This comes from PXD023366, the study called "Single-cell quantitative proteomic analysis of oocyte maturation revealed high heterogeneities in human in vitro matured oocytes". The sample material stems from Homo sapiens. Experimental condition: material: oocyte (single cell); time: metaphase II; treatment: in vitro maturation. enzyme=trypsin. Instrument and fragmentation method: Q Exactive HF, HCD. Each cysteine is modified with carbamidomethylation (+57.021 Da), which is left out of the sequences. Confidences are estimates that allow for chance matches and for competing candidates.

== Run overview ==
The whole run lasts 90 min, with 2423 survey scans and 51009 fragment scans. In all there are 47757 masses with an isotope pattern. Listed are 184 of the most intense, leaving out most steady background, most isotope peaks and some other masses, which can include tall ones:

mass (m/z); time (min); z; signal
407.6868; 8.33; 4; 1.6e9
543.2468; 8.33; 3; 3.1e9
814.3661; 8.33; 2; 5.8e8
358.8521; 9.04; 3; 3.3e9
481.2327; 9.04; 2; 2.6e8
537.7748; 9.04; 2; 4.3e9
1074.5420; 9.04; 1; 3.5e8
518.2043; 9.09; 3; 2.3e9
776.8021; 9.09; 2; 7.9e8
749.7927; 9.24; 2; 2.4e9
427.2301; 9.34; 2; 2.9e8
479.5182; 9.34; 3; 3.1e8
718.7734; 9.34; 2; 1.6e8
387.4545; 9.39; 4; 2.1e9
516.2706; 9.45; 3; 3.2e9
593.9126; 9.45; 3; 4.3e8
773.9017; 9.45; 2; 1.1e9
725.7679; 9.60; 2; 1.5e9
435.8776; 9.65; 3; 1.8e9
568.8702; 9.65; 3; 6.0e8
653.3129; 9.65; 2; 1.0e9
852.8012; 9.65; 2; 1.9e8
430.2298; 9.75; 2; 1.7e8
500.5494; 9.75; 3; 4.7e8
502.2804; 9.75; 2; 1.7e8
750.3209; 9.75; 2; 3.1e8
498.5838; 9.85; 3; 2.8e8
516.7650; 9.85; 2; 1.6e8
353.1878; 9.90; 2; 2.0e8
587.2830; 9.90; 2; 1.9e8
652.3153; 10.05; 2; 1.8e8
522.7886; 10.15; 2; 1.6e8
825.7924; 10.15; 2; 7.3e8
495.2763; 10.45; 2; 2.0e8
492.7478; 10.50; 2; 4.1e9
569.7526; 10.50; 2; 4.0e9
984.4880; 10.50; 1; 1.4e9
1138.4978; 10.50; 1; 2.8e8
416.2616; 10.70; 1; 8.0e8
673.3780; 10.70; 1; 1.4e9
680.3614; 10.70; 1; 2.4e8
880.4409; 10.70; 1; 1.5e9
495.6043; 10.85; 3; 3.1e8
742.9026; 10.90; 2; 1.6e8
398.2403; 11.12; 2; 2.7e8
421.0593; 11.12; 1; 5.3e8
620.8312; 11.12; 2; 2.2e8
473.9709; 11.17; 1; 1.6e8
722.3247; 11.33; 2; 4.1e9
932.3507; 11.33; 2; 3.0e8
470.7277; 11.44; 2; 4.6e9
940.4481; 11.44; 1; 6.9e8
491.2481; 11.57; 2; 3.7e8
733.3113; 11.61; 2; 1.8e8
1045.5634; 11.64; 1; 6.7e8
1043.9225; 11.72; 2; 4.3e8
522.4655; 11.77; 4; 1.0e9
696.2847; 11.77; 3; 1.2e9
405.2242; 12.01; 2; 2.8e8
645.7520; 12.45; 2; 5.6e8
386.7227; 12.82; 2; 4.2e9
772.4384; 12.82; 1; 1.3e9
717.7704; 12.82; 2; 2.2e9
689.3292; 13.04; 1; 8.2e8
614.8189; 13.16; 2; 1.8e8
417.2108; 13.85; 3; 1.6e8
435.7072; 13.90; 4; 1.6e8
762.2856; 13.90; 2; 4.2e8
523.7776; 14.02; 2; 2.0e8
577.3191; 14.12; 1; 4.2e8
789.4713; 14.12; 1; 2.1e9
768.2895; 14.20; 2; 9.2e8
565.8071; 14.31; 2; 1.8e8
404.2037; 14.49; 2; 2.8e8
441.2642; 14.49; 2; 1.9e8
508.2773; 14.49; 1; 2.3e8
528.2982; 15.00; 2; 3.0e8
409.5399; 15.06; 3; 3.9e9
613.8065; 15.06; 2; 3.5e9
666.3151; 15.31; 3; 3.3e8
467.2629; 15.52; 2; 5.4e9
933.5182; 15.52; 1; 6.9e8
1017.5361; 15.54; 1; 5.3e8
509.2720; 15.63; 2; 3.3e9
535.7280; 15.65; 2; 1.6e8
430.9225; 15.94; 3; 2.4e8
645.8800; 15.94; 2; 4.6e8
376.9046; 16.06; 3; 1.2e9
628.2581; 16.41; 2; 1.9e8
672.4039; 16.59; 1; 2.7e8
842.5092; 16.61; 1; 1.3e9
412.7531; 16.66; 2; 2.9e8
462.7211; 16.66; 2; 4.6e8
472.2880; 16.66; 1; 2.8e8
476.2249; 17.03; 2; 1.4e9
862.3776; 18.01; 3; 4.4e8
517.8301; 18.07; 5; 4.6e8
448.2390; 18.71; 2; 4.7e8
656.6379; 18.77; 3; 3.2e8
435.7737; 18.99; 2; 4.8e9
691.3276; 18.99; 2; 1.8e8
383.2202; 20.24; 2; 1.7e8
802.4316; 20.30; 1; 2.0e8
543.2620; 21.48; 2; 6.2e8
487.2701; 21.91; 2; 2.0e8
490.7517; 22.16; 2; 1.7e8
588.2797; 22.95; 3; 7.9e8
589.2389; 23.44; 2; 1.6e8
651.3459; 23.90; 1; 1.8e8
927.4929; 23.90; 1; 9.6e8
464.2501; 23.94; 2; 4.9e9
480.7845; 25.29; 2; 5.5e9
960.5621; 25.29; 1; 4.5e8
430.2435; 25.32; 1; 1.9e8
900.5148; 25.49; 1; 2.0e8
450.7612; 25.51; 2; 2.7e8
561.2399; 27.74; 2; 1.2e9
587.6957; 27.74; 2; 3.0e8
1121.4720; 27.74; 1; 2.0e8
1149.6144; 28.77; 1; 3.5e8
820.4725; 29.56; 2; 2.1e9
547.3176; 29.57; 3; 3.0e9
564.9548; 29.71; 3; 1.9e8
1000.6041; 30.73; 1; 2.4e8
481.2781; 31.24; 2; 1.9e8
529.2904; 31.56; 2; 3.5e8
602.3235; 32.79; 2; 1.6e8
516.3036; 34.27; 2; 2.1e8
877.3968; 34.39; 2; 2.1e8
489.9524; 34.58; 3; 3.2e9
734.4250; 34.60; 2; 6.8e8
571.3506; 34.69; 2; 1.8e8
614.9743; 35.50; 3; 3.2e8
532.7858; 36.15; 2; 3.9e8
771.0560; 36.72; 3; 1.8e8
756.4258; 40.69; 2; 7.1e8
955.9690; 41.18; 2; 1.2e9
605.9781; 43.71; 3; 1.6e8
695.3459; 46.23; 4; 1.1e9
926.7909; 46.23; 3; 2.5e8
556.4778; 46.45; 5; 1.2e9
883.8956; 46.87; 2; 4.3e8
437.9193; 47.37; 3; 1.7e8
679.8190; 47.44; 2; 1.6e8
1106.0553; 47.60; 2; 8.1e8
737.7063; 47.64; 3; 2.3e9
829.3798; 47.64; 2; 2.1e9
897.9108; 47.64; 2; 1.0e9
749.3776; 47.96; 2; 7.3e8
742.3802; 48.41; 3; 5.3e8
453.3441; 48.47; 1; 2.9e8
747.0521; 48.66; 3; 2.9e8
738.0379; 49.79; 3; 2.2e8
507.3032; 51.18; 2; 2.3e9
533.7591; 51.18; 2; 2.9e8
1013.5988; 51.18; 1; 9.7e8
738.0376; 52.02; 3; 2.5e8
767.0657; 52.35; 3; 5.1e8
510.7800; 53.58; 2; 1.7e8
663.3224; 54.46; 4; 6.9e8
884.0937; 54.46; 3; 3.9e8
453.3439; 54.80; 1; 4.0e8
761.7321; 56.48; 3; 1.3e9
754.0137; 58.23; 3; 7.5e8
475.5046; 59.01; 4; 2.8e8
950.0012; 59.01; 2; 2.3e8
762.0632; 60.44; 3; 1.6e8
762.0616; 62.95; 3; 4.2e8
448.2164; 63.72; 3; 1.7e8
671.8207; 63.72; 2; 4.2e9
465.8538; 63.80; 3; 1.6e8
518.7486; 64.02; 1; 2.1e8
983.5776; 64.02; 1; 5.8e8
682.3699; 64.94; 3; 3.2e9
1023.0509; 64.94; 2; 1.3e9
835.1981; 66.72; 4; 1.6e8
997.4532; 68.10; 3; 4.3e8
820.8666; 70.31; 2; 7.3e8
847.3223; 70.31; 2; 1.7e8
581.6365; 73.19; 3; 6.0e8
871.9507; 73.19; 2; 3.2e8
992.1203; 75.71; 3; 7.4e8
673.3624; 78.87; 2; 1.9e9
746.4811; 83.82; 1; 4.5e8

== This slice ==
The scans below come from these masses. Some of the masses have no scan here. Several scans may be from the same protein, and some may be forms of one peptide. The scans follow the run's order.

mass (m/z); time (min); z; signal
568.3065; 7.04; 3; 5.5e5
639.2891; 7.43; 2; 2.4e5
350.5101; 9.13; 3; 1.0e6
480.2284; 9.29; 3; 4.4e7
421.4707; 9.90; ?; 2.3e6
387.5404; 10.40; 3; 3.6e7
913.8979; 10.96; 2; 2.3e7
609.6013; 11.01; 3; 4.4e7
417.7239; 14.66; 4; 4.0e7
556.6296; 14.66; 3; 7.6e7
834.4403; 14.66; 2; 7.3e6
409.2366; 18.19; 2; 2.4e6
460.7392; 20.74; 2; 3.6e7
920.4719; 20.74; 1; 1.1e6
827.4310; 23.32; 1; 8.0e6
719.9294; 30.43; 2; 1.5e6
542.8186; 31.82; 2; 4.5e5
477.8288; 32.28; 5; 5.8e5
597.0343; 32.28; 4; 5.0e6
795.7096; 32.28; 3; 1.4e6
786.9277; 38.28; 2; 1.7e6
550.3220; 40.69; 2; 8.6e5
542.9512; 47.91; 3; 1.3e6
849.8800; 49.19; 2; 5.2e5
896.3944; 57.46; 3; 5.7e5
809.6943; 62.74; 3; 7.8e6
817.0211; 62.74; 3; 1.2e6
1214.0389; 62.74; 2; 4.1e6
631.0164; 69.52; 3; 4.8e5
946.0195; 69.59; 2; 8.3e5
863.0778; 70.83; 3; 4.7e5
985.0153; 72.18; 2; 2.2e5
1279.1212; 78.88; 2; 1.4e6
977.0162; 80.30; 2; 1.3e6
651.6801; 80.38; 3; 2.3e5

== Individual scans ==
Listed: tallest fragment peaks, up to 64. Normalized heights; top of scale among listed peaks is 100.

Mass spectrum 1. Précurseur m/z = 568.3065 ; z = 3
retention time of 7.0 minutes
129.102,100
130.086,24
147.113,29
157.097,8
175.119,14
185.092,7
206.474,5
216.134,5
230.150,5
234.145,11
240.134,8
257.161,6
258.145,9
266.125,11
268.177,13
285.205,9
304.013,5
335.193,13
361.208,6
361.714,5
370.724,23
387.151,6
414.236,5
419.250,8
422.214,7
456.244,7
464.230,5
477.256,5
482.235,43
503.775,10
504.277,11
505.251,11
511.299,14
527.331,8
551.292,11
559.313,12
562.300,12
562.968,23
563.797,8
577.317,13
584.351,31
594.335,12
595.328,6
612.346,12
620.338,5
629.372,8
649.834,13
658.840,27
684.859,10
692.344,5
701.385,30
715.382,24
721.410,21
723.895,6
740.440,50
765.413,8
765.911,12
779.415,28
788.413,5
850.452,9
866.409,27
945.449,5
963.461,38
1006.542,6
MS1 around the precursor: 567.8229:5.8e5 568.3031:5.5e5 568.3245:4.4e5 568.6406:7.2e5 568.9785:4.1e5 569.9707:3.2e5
Rank 1: KRPETKPSSDLETSK
Confidence: 99%
Other possibilities: none close
Labelled peaks:
129.102  y1-18
740.440  b6
482.235  y9^2
963.461  y9
584.351  a5
147.113  y1
866.409  y8
130.086  y1-17
370.724  b6^2
511.299  b4
268.177  b2-17
577.317  y5
335.193  y3
594.335  b5-18
562.300  parent-18^3
612.346  b5
559.313  y5-18
234.145  y2
684.859  b12^2
285.205  b2
157.097  internal PS-28
563.797  b10^2
419.250  b7^2
185.092  internal PS
456.244  internal PETK
387.151  internal PSSD
230.150  internal TK
216.134  y2-18
692.344  y6
464.230  y4
620.338  b11^2
945.449  y9-18
414.236  internal TKPS

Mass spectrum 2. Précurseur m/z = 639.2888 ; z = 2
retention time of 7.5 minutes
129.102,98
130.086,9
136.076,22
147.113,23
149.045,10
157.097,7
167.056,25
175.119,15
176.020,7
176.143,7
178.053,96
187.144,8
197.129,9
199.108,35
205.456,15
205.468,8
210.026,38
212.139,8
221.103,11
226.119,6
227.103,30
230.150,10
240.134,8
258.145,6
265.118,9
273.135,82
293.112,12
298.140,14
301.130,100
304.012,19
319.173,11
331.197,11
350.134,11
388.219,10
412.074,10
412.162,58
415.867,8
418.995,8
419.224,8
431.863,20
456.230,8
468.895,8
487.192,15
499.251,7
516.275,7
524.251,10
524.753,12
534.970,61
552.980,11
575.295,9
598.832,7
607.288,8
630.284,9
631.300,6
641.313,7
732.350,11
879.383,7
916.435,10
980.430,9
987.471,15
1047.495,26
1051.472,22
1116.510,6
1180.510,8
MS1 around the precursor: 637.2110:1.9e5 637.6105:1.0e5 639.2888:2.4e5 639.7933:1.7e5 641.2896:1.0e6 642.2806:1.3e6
Rank 1: PEATM(ox)TDQGPSK
Confidence: 99%
Other possibilities: none close
Labelled peaks:
129.102  y1-18
199.108  a2
227.103  b2
147.113  y1
1051.472  y10
987.471  y10-64
298.140  b3
331.197  y3
732.350  y7
388.219  y4
916.435  y9-64
130.086  y1-17
980.430  y9
630.284  parent-18^2
1180.510  y11
607.288  parent-64^2
879.383  y8
516.275  y5
499.251  y5-17
631.300  y6
1116.510  y11-64

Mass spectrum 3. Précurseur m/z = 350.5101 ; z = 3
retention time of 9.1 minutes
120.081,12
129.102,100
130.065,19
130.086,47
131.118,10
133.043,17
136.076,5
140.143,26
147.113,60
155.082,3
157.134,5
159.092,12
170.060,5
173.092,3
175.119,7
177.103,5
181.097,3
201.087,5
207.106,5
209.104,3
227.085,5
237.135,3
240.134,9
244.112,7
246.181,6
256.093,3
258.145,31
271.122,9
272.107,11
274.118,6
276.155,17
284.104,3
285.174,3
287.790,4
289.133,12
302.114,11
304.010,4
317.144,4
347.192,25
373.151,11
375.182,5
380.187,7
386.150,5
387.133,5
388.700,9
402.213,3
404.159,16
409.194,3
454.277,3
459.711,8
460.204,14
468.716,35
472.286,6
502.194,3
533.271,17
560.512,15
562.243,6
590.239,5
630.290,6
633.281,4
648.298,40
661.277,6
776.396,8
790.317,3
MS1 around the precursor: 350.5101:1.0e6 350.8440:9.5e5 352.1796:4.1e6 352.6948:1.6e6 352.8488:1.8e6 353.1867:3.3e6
Rank 1: LCKDWAEK
Confidence: 99%
Other possibilities: none close
Labelled peaks:
129.102  y1-18
147.113  y1
130.086  y1-17
648.298  y5
468.716  y7^2
258.145  y2-18
347.192  y3
133.043  imm(C(cam))
533.271  y4
276.155  y2
404.159  internal CKD
460.204  y7-17^2
159.092  imm(W)
289.133  internal CK
373.151  internal DWA
302.114  internal DW
388.700  y6^2
459.711  y7-18^2
776.396  y6
380.187  y6-17^2
630.290  y5-18
274.118  b2
590.239  internal CKDW
201.087  internal AE
502.194  internal DWAE
173.092  internal AE-28
402.213  b3

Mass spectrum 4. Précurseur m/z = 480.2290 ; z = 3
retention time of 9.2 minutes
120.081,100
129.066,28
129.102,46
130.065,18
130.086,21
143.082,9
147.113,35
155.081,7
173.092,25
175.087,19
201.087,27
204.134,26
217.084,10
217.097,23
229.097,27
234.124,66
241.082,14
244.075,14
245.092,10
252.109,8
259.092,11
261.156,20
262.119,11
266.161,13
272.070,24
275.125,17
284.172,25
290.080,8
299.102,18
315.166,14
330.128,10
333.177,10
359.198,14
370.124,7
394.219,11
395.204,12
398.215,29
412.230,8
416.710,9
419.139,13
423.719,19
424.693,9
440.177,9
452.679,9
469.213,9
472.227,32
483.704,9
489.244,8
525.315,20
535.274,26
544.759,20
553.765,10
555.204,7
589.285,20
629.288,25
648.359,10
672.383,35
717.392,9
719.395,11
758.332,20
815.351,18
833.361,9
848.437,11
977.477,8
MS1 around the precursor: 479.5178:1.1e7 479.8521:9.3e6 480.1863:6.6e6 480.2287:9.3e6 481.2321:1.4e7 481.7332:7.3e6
Rank 1: NFAEEEAIHHNK
Confidence: 99%
Other possibilities: none close
Labelled peaks:
120.081  imm(F)
234.124  a2
129.102  y1-18
147.113  y1
398.215  y3
535.274  y4
130.086  y1-17
589.285  y10^2
261.156  y2
544.759  y9-18^2
719.395  y6
262.119  b2
848.437  y7
245.092  b2-17
553.765  y9^2
330.128  internal AEE
648.359  y5
489.244  y8^2
977.477  y8

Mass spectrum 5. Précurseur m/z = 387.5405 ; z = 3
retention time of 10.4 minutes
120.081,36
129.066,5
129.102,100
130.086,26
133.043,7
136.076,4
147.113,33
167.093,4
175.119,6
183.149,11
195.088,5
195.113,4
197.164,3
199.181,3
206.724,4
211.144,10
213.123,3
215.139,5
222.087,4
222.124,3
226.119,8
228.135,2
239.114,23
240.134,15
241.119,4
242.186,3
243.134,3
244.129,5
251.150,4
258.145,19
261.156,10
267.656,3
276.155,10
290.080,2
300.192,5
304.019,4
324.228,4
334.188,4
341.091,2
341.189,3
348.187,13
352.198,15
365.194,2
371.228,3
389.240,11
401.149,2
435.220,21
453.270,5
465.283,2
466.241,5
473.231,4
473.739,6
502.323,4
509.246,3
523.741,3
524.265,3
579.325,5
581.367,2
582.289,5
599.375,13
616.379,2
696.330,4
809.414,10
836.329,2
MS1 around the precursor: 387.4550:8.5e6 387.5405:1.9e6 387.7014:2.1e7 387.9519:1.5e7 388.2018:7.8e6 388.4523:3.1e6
Rank 1: LTHLNFSSNK
Confidence: 99%
Other possibilities: none close
Labelled peaks:
129.102  y1-18
120.081  imm(F)
147.113  y1
130.086  y1-17
435.220  y4
352.198  b3
348.187  y3
261.156  y2
809.414  y7
473.739  y8^2
579.325  b5
215.139  b2
466.241  internal THLN
582.289  y5
244.129  y2-17
696.330  y6
334.188  b3-18
524.265  y9^2
465.283  b4
365.194  internal HLN
Likely also present: LKECCEKPLLEK (4+, m/z 387.46): b2 242.186, y2 276.155, b3 371.228, y3 389.240, y4 502.323, y5 599.375

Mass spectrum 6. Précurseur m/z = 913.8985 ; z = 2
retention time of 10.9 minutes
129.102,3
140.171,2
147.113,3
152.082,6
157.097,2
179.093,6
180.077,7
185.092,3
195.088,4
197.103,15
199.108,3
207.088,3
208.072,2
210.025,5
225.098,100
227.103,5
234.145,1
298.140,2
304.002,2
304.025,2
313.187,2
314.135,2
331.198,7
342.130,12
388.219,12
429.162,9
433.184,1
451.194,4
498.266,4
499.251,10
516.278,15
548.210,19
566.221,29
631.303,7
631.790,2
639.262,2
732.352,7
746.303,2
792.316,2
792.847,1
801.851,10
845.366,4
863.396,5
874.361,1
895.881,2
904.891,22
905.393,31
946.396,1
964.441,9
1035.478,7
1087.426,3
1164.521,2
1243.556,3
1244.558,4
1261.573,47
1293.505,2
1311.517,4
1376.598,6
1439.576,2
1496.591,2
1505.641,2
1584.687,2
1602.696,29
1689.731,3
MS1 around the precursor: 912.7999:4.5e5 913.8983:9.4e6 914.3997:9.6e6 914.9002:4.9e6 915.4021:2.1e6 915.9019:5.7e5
Against scan 2, the neutral mass is about 549.22 Da heavier. Recurring here: that scan's y1, y3, y4, y5, y6 and y7.
Rank 1: HSPEDPEATMTDQGPSK
Confidence: 99%
Other possibilities: none close
Labelled peaks:
225.098  b2
1261.573  y12
905.393  parent-18^2 13C
566.221  b5
1602.696  y15
904.891  parent-18^2
548.210  b5-18
516.278  y5
197.103  a2
342.130  internal PED
388.219  y4
801.851  y15^2
499.251  y5-17
429.162  internal SPED
964.441  y9
331.198  y3
1035.478  y10
732.352  y7
631.303  y6
1376.598  y13
227.103  internal PE
863.396  y8
451.194  b4
1311.517  b12
845.366  y16^2
498.266  y5-18
1244.558  y12-18 13C
185.092  internal SP
207.088  b2-18
1243.556  y12-18
129.102  y1-18
199.108  internal PE-28
1689.731  y16
147.113  y1
1293.505  b12-18
1584.687  y15-18
157.097  internal SP-28
314.135  internal SPE
1505.641  y14
639.262  internal PEDPEA
1496.591  b14
1439.576  b13
1164.521  y11
298.140  internal PEA
313.187  y3-18
792.316  b7
946.396  b9-18
234.145  y2
433.184  b4-18
792.847  y15-18^2

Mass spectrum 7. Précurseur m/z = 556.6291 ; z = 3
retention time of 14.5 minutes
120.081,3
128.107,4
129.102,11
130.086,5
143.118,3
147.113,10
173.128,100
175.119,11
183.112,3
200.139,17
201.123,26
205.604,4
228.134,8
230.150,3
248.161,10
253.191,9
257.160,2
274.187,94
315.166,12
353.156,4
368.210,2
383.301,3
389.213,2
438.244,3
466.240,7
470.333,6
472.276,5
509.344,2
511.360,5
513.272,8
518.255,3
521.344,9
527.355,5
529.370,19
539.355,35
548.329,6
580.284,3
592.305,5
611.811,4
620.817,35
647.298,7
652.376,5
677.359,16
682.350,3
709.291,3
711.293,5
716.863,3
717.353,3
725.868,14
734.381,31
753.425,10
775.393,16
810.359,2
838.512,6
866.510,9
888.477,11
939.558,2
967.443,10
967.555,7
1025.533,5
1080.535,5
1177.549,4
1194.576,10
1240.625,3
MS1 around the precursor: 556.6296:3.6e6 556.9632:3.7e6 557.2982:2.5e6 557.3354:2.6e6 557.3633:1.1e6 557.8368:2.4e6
Rank 1: SLNLGGTHLKEEDVR
Confidence: 99%
Other possibilities: none close
Labelled peaks:
173.128  a2
274.187  y2
620.817  y11^2
734.381  y13^2
201.123  b2
200.139  internal LN-28
775.393  y6
677.359  y12^2
725.868  y13-17^2
315.166  b3
888.477  y7
175.119  y1
228.134  internal LN
513.272  y8^2
647.298  y5
1025.533  y8
592.305  y10^2
611.811  y11-18^2
353.156  internal GGTH
183.112  b2-18
1240.625  y11
438.244  b9-18^2
518.255  y4
389.213  y3
257.160  y2-17
Likely also present: RPELGVTLTK (2+, m/z 557.33): y1 147.113, y2 248.161, b6 652.376, b7 753.425, b8 866.510, b9 967.555

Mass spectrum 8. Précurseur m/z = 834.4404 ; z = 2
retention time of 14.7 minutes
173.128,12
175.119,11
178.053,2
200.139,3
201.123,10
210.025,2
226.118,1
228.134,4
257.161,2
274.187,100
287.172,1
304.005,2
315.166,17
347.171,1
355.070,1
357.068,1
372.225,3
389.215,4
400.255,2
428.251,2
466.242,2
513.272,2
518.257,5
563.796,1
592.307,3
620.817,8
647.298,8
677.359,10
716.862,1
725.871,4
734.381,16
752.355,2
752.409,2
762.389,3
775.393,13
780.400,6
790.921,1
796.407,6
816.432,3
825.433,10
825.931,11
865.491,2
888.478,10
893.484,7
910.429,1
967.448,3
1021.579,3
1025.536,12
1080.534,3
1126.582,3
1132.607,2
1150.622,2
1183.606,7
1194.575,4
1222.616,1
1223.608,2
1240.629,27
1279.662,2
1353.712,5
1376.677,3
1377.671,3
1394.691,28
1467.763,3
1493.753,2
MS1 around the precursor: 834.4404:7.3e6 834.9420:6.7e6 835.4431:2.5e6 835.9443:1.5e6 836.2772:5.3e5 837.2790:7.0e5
The same neutral mass as scan 7, in a different charge state and at about the same time. The peaks in common include scan 7's y7, y8, y8^2, y10^2, y11, y11^2, y12^2 and y13^2.
Rank 1: SLNLGGTHLKEEDVR
Confidence: 99%
Other possibilities: none close
Labelled peaks:
274.187  y2
1394.691  b13
1240.629  y11
315.166  b3
734.381  y13^2
775.393  y6
1025.536  y8
173.128  a2
825.931  parent-17^2
175.119  y1
888.478  y7
677.359  y12^2
201.123  b2
825.433  parent-18^2
647.298  y5
620.817  y11^2
1183.606  y10
893.484  b9
780.400  b8
1353.712  y12
518.257  y4
389.215  y3
228.134  internal LN
725.871  y13-17^2
1126.582  y9
1021.579  b10
1467.763  y13
762.389  b8-18
592.307  y10^2
200.139  internal LN-28
1377.671  b13-17
1376.677  b13-18
513.272  y8^2
865.491  a9
257.161  y2-17
400.255  a4
1493.753  b14
752.409  a8
1150.622  b11
1132.607  b11-18
1279.662  b12
428.251  b4
1223.608  y11-17
563.796  y9^2
287.172  a3
790.921  y14^2
1222.616  y11-18

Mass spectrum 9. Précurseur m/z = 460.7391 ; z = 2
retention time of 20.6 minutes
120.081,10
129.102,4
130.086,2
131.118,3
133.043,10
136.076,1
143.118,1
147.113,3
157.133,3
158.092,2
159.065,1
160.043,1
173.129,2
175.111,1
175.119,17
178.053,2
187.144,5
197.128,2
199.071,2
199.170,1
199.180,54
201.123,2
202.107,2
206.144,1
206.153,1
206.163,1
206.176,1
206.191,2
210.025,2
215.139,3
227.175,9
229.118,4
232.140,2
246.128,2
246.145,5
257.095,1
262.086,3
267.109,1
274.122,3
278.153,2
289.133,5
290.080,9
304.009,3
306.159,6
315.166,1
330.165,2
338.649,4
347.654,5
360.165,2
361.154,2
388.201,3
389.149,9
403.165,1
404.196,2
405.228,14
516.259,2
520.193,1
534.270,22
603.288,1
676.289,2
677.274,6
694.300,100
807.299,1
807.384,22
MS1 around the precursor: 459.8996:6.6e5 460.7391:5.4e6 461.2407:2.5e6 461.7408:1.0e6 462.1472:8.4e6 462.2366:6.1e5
Rank 1: LLCEVMR
Confidence: 99%
Other possibilities: none close
Labelled peaks:
694.300  y5
199.180  a2
534.270  y4
807.384  y6
175.119  y1
405.228  y3
133.043  imm(C(cam))
227.175  b2
290.080  internal CE
389.149  internal CEV
306.159  y2
677.274  y5-17
289.133  y2-17
347.654  y5^2
229.118  internal EV
338.649  y5-18^2
262.086  internal CE-28
388.201  y3-17
274.122  internal LC
404.196  y6^2
158.092  y1-17
676.289  y5-18
201.123  internal EV-28
516.259  y4-18
246.128  internal LC-28
403.165  internal LCE

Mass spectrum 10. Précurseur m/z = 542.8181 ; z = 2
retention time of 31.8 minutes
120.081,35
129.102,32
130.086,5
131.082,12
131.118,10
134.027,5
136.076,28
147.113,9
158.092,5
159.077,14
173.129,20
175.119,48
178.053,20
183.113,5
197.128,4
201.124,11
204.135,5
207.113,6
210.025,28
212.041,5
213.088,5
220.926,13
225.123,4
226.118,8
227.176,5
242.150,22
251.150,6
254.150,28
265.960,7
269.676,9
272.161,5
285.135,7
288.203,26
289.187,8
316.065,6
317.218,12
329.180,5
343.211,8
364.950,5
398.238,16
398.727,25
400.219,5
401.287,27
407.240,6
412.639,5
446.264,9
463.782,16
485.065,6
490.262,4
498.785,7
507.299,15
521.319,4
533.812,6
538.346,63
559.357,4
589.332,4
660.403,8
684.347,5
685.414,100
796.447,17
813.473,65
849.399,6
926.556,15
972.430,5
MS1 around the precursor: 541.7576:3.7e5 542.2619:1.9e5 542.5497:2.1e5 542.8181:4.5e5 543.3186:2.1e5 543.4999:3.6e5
Rank 1: ASLQFHILR
Confidence: 99%
Other possibilities: none close
Labelled peaks:
685.414  y5
813.473  y6
538.346  y4
175.119  y1
120.081  imm(F)
254.150  b3-18
401.287  y3
288.203  y2
398.727  y6-17^2
242.150  internal LQ
173.129  internal SL-28
796.447  y6-17
463.782  y7^2
507.299  y8^2
926.556  y7
159.077  b2
131.082  a2
201.124  internal SL
269.676  y4^2
343.211  y5^2
285.135  internal FH
498.785  y8-17^2
251.150  internal HI
407.240  y6^2
533.812  parent-18^2
329.180  internal SLQ
158.092  y1-17
272.161  b3
227.176  internal IL
183.113  internal SL-18
400.219  b4
684.347  b6
521.319  y4-17

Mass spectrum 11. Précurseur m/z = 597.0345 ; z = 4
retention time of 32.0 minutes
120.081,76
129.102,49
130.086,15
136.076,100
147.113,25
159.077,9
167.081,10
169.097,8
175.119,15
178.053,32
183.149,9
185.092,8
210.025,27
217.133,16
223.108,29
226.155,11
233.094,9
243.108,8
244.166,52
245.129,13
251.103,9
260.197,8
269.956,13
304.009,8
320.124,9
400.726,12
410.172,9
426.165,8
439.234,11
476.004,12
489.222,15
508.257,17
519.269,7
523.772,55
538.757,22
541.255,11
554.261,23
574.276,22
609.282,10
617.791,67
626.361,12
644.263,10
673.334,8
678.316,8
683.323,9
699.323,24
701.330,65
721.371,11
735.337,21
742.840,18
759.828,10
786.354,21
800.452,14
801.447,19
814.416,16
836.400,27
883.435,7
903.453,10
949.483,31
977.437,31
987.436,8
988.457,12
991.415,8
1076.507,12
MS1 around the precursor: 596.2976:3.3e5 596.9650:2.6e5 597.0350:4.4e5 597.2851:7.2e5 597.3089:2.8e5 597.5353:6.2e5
Rank 1: KYFDFLSSYSAVNQGHCHPK
Confidence: 99%
Other possibilities: none close
Labelled peaks:
136.076  imm(Y)
120.081  imm(F)
617.791  y11^2
701.330  b5
244.166  y2
129.102  y1-18
977.437  y8
223.108  internal SY-28
147.113  y1
699.323  y12^2
554.261  b4
538.757  y9^2
574.276  y10^2
786.354  y14^2
735.337  y6
742.840  y13^2
814.416  b6
489.222  y8^2
130.086  y1-17
1076.507  y9
541.255  y4
439.234  b3
226.155  y2-18
609.282  y11-17^2
410.172  internal FDF
251.103  internal SY
683.323  b5-18
233.094  internal SY-18
159.077  internal SA
673.334  a5
243.108  internal NQ
678.316  y5
426.165  internal YFD
883.435  b7-18

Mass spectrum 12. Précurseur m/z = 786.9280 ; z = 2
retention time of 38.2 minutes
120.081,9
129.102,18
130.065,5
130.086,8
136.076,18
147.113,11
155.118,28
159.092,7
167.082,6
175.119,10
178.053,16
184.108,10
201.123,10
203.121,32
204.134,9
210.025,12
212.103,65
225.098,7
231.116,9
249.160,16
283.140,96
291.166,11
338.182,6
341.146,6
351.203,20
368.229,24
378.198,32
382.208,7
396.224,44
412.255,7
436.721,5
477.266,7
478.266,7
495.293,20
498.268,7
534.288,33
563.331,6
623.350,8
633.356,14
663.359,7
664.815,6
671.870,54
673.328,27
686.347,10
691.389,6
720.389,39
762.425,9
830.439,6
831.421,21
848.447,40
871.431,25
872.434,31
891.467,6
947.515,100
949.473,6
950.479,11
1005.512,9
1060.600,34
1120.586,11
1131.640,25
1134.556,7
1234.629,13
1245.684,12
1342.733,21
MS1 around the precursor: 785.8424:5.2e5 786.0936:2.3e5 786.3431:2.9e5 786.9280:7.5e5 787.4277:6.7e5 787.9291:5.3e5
Rank 1: VMPNAIVQSVGVSSGK
Confidence: 99%
Other possibilities: none close
Labelled peaks:
947.515  y10
283.140  internal PNA
212.103  internal PN
671.870  y14^2
396.224  internal PNAI
848.447  y9
720.389  y8
1060.600  y11
534.288  y6
378.198  y4
203.121  a2
1131.640  y12
1342.733  y14
831.421  y9-17
495.293  internal PNAIV
129.102  y1-18
633.356  y7
1245.684  y13
291.166  y3
147.113  y1
184.108  internal PN-28
231.116  b2
204.134  y2
130.086  y1-17
623.350  y13^2
663.359  y14-17^2
477.266  y5
412.255  internal AIVQ
830.439  y9-18

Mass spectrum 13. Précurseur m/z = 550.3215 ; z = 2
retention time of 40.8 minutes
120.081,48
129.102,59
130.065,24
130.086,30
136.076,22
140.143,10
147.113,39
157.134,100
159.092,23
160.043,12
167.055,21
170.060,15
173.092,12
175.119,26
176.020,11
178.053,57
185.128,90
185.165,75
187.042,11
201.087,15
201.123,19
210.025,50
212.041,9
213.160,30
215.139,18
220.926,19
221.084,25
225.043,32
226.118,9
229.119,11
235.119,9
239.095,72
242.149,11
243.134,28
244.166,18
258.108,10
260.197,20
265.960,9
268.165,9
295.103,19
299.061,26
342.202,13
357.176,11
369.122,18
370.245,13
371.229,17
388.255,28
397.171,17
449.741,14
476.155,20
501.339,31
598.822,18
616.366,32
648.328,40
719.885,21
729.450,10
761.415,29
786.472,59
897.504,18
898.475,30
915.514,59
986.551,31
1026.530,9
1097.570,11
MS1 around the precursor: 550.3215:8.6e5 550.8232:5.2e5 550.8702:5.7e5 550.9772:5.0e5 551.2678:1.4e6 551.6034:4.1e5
Rank 1: LAEGLDIQLK
Confidence: 99%
Other possibilities: none close
Labelled peaks:
157.134  a2
185.128  b2
915.514  y8
786.472  y7
129.102  y1-18
147.113  y1
616.366  y5
986.551  y9
501.339  y4
130.086  y1-17
388.255  y3
260.197  y2
897.504  y8-18
371.229  y3-17
342.202  internal LDI
370.245  y3-18
357.176  internal DIQ
729.450  y6
258.108  internal AEG
Likely also present: LVLEVAQHLGESTVR (3+, m/z 550.98): y1 175.119, b2 213.160, y6 648.328, y7 761.415, y8 898.475, y9 1026.530, y10 1097.570

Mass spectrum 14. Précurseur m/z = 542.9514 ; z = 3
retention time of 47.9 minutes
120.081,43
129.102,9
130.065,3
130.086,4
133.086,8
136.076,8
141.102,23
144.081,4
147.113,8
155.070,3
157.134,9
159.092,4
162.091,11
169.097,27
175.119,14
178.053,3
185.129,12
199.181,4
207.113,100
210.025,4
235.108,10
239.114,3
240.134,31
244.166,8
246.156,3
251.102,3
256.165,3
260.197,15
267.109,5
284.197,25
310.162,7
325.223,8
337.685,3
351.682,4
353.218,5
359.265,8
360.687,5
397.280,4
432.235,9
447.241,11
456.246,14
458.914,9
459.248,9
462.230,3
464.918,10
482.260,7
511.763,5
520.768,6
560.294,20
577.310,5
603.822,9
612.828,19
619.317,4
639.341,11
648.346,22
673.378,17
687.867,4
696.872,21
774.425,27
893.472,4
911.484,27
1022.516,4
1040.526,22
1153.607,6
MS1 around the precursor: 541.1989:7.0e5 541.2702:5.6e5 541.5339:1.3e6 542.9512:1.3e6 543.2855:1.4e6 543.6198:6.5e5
Rank 1: SFPAAIEHTIQWAR
Confidence: 99%
Other possibilities: none close
Labelled peaks:
207.113  a2
120.081  imm(F)
240.134  internal PAA
774.425  y6
911.484  y7
169.097  internal PA
141.102  internal PA-28
1040.526  y8
648.346  y11^2
696.872  y12^2
560.294  y4
612.828  y10^2
673.378  y5
175.119  y1
456.246  y7^2
185.129  internal AI
639.341  y11-18^2
447.241  y7-18^2
464.918  y12^3
235.108  b2
603.822  y10-18^2
157.134  internal AI-28
432.235  y3
482.260  internal PAAIE
520.768  y8^2
1153.607  y9
577.310  y9^2
353.218  internal PAAI
267.109  internal EH
511.763  y8-18^2
159.092  imm(W)
619.317  internal PAAIEH
1022.516  y8-18
687.867  y12-18^2
893.472  y7-18
246.156  y2
256.165  internal AAI
239.114  internal HT

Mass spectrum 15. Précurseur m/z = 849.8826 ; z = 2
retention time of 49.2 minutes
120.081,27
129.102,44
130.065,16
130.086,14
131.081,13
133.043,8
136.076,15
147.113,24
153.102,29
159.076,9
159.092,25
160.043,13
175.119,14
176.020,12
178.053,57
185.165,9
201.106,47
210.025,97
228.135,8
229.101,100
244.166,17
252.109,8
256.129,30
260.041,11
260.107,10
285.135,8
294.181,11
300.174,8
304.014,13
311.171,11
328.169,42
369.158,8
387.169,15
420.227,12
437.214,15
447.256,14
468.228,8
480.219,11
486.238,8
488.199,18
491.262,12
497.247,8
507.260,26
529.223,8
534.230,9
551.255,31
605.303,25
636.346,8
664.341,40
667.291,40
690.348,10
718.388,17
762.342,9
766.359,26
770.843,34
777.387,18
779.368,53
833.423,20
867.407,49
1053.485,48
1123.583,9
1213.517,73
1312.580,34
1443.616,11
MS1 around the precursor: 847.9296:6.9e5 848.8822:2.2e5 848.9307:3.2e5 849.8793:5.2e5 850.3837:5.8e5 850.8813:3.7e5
Rank 1: SAPMVCWTVCSCLK
Confidence: 99%
Other possibilities: none close
Labelled peaks:
1213.517  y9
867.407  y7
1053.485  y8
129.102  y1-18
328.169  internal PMV
667.291  y5
1312.580  y10
770.843  y12^2
256.129  b3
766.359  y6
507.260  y4
159.092  imm(W)
147.113  y1
488.199  internal PMVC
387.169  b4
130.086  y1-17
131.081  a2
420.227  y3
1443.616  y11
159.076  b2
369.158  b4-18
468.228  b5-18
228.135  a3
133.043  imm(C(cam))
486.238  b5

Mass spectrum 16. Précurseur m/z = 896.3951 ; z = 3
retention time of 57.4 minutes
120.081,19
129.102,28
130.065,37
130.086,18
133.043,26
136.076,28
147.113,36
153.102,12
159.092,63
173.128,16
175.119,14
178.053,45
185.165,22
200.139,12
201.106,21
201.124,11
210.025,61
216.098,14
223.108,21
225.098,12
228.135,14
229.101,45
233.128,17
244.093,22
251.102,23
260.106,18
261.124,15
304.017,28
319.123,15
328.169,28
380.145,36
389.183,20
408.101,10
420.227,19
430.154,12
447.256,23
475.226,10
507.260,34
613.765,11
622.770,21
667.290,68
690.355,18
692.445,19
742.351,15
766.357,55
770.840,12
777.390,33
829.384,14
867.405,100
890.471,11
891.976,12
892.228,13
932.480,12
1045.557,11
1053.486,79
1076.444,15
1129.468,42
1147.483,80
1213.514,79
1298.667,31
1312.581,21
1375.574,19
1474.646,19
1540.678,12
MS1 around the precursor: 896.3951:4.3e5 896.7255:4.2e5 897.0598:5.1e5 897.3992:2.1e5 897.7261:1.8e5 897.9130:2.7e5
Compared with scan 15, the neutral mass is about 988.41 Da heavier. The peaks in common include scan 15's y4, y5, y6, y7, y8, y9, y10 and y12^2. Moved by the same mass: that scan's b2 to 1147.483 (b10 here), b4 to 1375.574 (b12 here), b5 to 1474.646 (b13 here).
Rank 1: NETLFHSCSAPMVCWTVCSCLK
Confidence: 99%
Other possibilities: none close
Labelled peaks:
867.405  y7
1147.483  b10
1213.514  y9
1053.486  y8
667.290  y5
159.092  imm(W)
766.357  y6
229.101  internal PM
1129.468  b10-18
147.113  y1
507.260  y4
129.102  y1-18
328.169  internal PMV
133.043  imm(C(cam))
244.093  b2
1312.581  y10
622.770  b11^2
201.106  internal PM-28
420.227  y3
1474.646  b13
1375.574  b12
120.081  imm(F)
130.086  y1-17
260.106  internal VC
173.128  internal TV-28
1076.444  b9
742.351  b6
216.098  a2
829.384  b7
770.840  y12^2
225.098  internal HS
1540.678  y12
201.124  internal TV
613.765  b11-18^2
408.101  internal CSC

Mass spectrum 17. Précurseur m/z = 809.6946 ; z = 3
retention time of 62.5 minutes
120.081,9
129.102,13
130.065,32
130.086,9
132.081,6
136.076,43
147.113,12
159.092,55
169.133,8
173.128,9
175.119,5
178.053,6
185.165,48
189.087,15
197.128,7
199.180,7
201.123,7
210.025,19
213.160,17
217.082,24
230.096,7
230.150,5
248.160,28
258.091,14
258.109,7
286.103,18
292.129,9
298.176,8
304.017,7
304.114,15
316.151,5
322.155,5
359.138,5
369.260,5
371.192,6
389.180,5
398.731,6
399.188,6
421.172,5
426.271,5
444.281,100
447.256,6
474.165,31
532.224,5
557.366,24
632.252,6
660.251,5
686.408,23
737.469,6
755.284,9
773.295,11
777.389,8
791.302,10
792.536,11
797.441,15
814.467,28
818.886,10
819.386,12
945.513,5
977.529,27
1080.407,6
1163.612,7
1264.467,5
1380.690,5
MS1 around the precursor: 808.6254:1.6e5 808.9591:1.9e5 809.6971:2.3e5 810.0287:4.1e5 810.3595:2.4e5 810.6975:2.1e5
Rank 1: SESLDDGSPCTDWYQELPVTK
Confidence: 99%
Other possibilities: none close
Labelled peaks:
444.281  y4
159.092  imm(W)
136.076  imm(Y)
474.165  internal PCTD
248.160  y2
814.467  y7
977.529  y8
217.082  b2
557.366  y5
686.408  y6
286.103  b3-18
189.087  a2
304.114  b3
797.441  y7-17
258.091  internal PC
129.102  y1-18
147.113  y1
819.386  y13^2 13C
773.295  b8-18
791.302  b8
818.886  y13^2
173.128  internal SL-28
130.086  y1-17
292.129  internal YQ
298.176  internal PVT
169.133  internal PV-28
1163.612  y9
201.123  internal SL
258.109  internal QE
197.128  internal PV
230.096  internal PC-28
399.188  b4-18
371.192  internal QEL
398.731  y7-18^2
532.224  b5
230.150  y2-18
426.271  y4-18
316.151  internal SLD
421.172  internal YQE
1264.467  b12
359.138  internal PCT

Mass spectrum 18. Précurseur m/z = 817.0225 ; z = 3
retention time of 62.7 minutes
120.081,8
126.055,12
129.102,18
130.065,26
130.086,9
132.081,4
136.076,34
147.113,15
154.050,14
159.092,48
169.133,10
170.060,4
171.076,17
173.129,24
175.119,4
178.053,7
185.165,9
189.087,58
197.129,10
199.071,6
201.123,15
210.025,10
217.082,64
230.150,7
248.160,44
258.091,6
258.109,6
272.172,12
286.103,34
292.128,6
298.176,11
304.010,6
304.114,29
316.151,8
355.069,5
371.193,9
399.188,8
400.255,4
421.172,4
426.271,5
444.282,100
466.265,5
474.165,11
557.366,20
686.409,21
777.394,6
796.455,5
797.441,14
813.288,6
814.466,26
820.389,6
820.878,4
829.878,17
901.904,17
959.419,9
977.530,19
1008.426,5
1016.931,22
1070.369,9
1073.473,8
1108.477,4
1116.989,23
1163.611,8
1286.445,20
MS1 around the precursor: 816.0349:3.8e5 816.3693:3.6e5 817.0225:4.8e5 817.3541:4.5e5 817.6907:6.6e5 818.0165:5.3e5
Relative to scan 17, this peptide measures about 21.98 Da heavier. The peaks in common include that scan's y1, y2, y4, y5, y6, y7, y8 and y9. Shifted by that mass: that scan's b8 to 813.288, b12 to 1286.445.
Rank 1: SESLDDGSPCTDWYQELPVTK plus a sodium ion in place of a proton (+21.982 Da), site not determined
Confidence: 90%
Other possibilities: none close
Labelled peaks:
444.282  y4
217.082  b2
189.087  a2
159.092  imm(W)
248.160  y2
136.076  imm(Y)
286.103  b3-18
304.114  b3
814.466  y7
173.129  internal SL-28
1116.989  y19^2
1016.931  y17^2
686.409  y6
557.366  y5
1286.445  b12
977.530  y8
129.102  y1-18
147.113  y1
201.123  internal SL
797.441  y7-17
298.176  internal PVT
474.165  internal PCTD
197.129  internal PV
169.133  internal PV-28
1070.369  b10
959.419  y16^2
130.086  y1-17
371.193  internal QEL
1163.611  y9
399.188  b4-18
316.151  internal SLD
1073.473  y18^2
230.150  y2-18
813.288  b8
258.091  internal PC
258.109  internal QE
292.128  internal YQ
199.071  b2-18
426.271  y4-18
1008.426  y17-17^2
796.455  y7-18
421.172  internal YQE
1108.477  y19-17^2

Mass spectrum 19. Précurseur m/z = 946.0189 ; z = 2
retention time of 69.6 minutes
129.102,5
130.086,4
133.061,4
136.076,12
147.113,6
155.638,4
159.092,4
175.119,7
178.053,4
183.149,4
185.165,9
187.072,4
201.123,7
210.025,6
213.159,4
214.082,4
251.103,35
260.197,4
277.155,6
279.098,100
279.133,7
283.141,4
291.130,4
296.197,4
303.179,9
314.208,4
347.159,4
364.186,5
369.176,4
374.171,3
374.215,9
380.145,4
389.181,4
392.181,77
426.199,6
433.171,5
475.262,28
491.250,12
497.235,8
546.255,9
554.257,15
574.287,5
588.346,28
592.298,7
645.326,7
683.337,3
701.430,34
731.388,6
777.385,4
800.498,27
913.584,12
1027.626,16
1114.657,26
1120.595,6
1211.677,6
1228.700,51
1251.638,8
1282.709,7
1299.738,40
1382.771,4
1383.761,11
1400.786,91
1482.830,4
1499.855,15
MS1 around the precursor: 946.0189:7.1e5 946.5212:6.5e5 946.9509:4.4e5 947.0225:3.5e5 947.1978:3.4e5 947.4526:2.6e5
Rank 1: DYLVTANSNLVIITAGAR
Confidence: 99%
Other possibilities: none close
Labelled peaks:
279.098  b2
1400.786  y14
392.181  b3
1228.700  y12
1299.738  y13
251.103  a2
701.430  y7
475.262  y5
588.346  y6
800.498  y8
1114.657  y11
1027.626  y10
1499.855  y15
491.250  b4
136.076  imm(Y)
913.584  y9
1383.761  y14-17
374.215  y4
185.165  internal LV-28
303.179  y3
201.123  internal VT
645.326  b6-18
175.119  y1
1282.709  y13-17
592.298  b5
1211.677  y12-17
277.155  internal YL
574.287  b5-18
364.186  a3
314.208  internal LVT
213.159  internal LV
777.385  b7
296.197  internal LVT-18
1382.771  y14-18
1482.830  y15-17
374.171  b3-18

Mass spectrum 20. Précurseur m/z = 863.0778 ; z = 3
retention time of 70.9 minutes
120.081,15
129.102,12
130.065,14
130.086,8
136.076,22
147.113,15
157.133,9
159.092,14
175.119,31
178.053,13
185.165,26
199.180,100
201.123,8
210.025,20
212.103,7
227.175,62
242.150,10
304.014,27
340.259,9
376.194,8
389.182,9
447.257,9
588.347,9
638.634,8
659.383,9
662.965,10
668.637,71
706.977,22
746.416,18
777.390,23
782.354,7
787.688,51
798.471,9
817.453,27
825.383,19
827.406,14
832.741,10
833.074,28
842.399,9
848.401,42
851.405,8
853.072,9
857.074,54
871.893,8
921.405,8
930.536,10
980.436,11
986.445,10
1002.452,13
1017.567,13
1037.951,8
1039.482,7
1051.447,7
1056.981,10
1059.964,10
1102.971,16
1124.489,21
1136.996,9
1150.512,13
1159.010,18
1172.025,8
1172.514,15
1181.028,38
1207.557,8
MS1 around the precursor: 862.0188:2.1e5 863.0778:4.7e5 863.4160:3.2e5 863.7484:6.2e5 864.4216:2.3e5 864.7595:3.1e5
Rank 1: LILEDCGITATGCQSLASALVSNR + a calcium ion in place of two protons (+37.947 Da) (site open)
Confidence: 90%
Other possibilities: none close
Labelled peaks:
199.180  a2
227.175  b2
857.074  parent-18^3
787.688  y22^3
1181.028  y22^2
175.119  y1
817.453  y8
1124.489  b10
825.383  y23^3
746.416  y7
1172.514  y22-17^2
1017.567  y10
1059.964  y20^2
930.536  y9
659.383  y6
588.347  y5
340.259  b3
1172.025  y22-18^2
376.194  y3
1051.447  y20-17^2

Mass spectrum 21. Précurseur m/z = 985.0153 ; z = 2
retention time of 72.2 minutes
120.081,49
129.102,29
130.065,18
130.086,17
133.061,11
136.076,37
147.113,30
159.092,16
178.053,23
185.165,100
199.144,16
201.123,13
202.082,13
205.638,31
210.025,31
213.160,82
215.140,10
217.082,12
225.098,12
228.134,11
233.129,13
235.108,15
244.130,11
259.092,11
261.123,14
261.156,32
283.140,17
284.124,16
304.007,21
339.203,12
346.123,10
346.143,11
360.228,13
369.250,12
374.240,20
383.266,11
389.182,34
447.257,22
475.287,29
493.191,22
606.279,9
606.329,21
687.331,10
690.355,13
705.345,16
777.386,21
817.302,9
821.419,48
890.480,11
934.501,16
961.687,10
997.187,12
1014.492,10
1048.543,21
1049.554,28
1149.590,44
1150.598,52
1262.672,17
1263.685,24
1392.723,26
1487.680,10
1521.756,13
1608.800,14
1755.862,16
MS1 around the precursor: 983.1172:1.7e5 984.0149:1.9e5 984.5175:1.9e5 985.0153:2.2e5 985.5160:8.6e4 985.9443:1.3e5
Rank 1: VVLGIFQTM(ox)NLTSLCEK
Confidence: 90%
Other possibilities: none close
Labelled peaks:
120.081  imm(F)
147.113  y1
129.102  y1-18
130.086  y1-17
199.144  b2
369.250  b4
1487.680  y12

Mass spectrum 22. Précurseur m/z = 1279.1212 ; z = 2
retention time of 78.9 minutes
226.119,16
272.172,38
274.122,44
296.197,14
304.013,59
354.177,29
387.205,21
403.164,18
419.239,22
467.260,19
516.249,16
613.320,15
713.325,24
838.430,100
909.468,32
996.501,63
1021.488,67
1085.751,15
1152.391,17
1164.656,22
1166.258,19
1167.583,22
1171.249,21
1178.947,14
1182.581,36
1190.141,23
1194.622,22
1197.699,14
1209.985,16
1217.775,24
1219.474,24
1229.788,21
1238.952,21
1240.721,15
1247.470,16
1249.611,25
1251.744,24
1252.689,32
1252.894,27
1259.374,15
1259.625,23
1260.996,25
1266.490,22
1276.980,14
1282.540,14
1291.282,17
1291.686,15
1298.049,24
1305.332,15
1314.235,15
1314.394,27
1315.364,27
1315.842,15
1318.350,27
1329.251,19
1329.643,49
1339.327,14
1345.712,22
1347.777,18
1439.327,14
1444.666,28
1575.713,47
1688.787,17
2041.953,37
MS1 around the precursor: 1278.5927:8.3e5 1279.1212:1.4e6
Rank 1: LCLEPQQLMDFWSAPQGHFPR
Confidence: 90%
Other possibilities: none close
Labelled peaks:
838.430  y7
1021.488  y17^2
996.501  y9
1329.643  y11
1575.713  y13
274.122  b2
272.172  y2
2041.953  y17
1182.581  y10
909.468  y8
354.177  internal PQQ
1444.666  y12
713.325  internal PQQLMD
419.239  y3
387.205  b3
467.260  internal PQQL
403.164  internal CLE
1688.787  y14
516.249  b4
613.320  y5

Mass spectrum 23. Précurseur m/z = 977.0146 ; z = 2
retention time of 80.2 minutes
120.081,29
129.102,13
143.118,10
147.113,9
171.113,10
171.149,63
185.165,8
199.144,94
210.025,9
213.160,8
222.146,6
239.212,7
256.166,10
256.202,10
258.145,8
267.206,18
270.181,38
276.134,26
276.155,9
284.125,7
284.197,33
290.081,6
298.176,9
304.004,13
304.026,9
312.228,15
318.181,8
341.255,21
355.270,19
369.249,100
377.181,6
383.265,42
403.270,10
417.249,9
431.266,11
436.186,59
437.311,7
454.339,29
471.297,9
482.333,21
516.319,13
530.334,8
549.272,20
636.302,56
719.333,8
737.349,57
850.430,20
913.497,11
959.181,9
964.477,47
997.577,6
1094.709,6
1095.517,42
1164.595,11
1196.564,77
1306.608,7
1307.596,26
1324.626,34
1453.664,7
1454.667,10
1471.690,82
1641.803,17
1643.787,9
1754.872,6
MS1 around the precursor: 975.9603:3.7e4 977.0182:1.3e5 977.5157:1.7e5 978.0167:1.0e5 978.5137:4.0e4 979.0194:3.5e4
Compared with scan 21, the neutral mass is about 16.00 Da lighter. The peaks in common include scan 21's b2, b4 and y1. Shifted by that mass: scan 21's y12 to 1471.690.
Rank 1: VVLGIFQTMNLTSLCEK
Confidence: 99%
Other possibilities: none close
Labelled peaks:
369.249  b4
199.144  b2
1471.690  y12
1196.564  y10
171.149  a2
436.186  y3
737.349  y6
636.302  y5
964.477  y8
383.265  internal VLGI
1095.517  y9
270.181  internal VLG
1324.626  y11
284.197  internal LGI
120.081  imm(F)
454.339  a5
276.134  internal FQ
1307.596  y11-17
341.255  a4
482.333  b5
549.272  y4
850.430  y7
1641.803  y14
312.228  b3
129.102  y1-18
431.266  internal LGIF
1454.667  y12-17
171.113  internal LG
143.118  internal LG-28
147.113  y1
276.155  y2
719.333  y6-18
213.160  internal VL
185.165  internal VL-28
318.181  internal GIF
258.145  y2-18
1306.608  y11-18
377.181  internal FQT
290.081  internal CE
1754.872  y15

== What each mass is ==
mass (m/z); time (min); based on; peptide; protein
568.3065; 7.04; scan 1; KRPETKPSSDLETSK; FAM114A2
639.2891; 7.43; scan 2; PEATM(ox)TDQGPSK; NLRP5
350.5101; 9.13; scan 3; LCKDWAEK; NLRP5
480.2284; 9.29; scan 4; NFAEEEAIHHNK; LDHAL6A
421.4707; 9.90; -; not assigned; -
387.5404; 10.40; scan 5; LTHLNFSSNK; NLRP13
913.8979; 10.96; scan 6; HSPEDPEATMTDQGPSK; NLRP5
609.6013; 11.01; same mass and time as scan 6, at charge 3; HSPEDPEATMTDQGPSK; NLRP5
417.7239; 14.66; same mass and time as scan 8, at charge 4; SLNLGGTHLKEEDVR; NLRP5
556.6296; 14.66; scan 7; SLNLGGTHLKEEDVR; NLRP5
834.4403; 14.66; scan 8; SLNLGGTHLKEEDVR; NLRP5
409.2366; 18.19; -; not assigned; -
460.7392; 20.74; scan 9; LLCEVMR; NLRP5
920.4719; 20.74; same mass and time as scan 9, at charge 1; LLCEVMR; NLRP5
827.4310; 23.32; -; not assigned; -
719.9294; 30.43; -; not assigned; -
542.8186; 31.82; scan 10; ASLQFHILR; NLRP13
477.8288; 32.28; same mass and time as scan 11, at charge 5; KYFDFLSSYSAVNQGHCHPK; OAT
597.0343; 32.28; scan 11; KYFDFLSSYSAVNQGHCHPK; OAT
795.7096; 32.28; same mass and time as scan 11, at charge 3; KYFDFLSSYSAVNQGHCHPK; OAT
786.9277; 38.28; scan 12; VMPNAIVQSVGVSSGK; AIFM1
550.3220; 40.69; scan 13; LAEGLDIQLK; KDM1B
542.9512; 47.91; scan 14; SFPAAIEHTIQWAR; UBA6
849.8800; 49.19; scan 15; SAPMVCWTVCSCLK; NLRP13
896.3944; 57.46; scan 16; NETLFHSCSAPMVCWTVCSCLK; NLRP13
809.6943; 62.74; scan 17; SESLDDGSPCTDWYQELPVTK; NLRP13
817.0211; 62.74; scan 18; SESLDDGSPCTDWYQELPVTK and a sodium ion in place of a proton (+21.982 Da), position not fixed by the fragments; NLRP13
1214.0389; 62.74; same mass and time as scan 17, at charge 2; SESLDDGSPCTDWYQELPVTK; NLRP13
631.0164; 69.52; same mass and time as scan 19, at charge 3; DYLVTANSNLVIITAGAR; LDHAL6A
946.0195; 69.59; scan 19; DYLVTANSNLVIITAGAR; LDHAL6A
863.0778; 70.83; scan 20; LILEDCGITATGCQSLASALVSNR with a calcium ion in place of two protons (+37.947 Da); the site is not settled; NLRP5
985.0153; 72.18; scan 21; VVLGIFQTM(ox)NLTSLCEK; NLRP13
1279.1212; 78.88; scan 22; LCLEPQQLMDFWSAPQGHFPR; NLRP13
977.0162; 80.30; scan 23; VVLGIFQTMNLTSLCEK; NLRP13
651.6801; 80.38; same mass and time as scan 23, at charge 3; VVLGIFQTMNLTSLCEK; NLRP13

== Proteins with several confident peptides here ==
- Scans 2, 3, 6, 7, 8, 9 and 20: 6 peptides of NACHT, LRR and PYD domains-containing protein 5 (NLRP5, P59047). These scans cover residues 149-165, 377-384, 841-855, 928-951 and 1027-1033 of its 1200 residues.
- Scans 4 and 19: 2 peptides of L-lactate dehydrogenase A-like 6A (LDHAL6A, Q6ZMR3). These scans cover residues 11-22 and 82-99 of its 332 residues.
- Scans 5, 10, 15, 16, 17, 18, 21, 22 and 23: 7 peptides of NACHT, LRR and PYD domains-containing protein 13 (NLRP13, Q86W25). These scans cover residues 34-54, 84-100, 323-343, 415-436, 629-637 and 784-793 of its 1043 residues.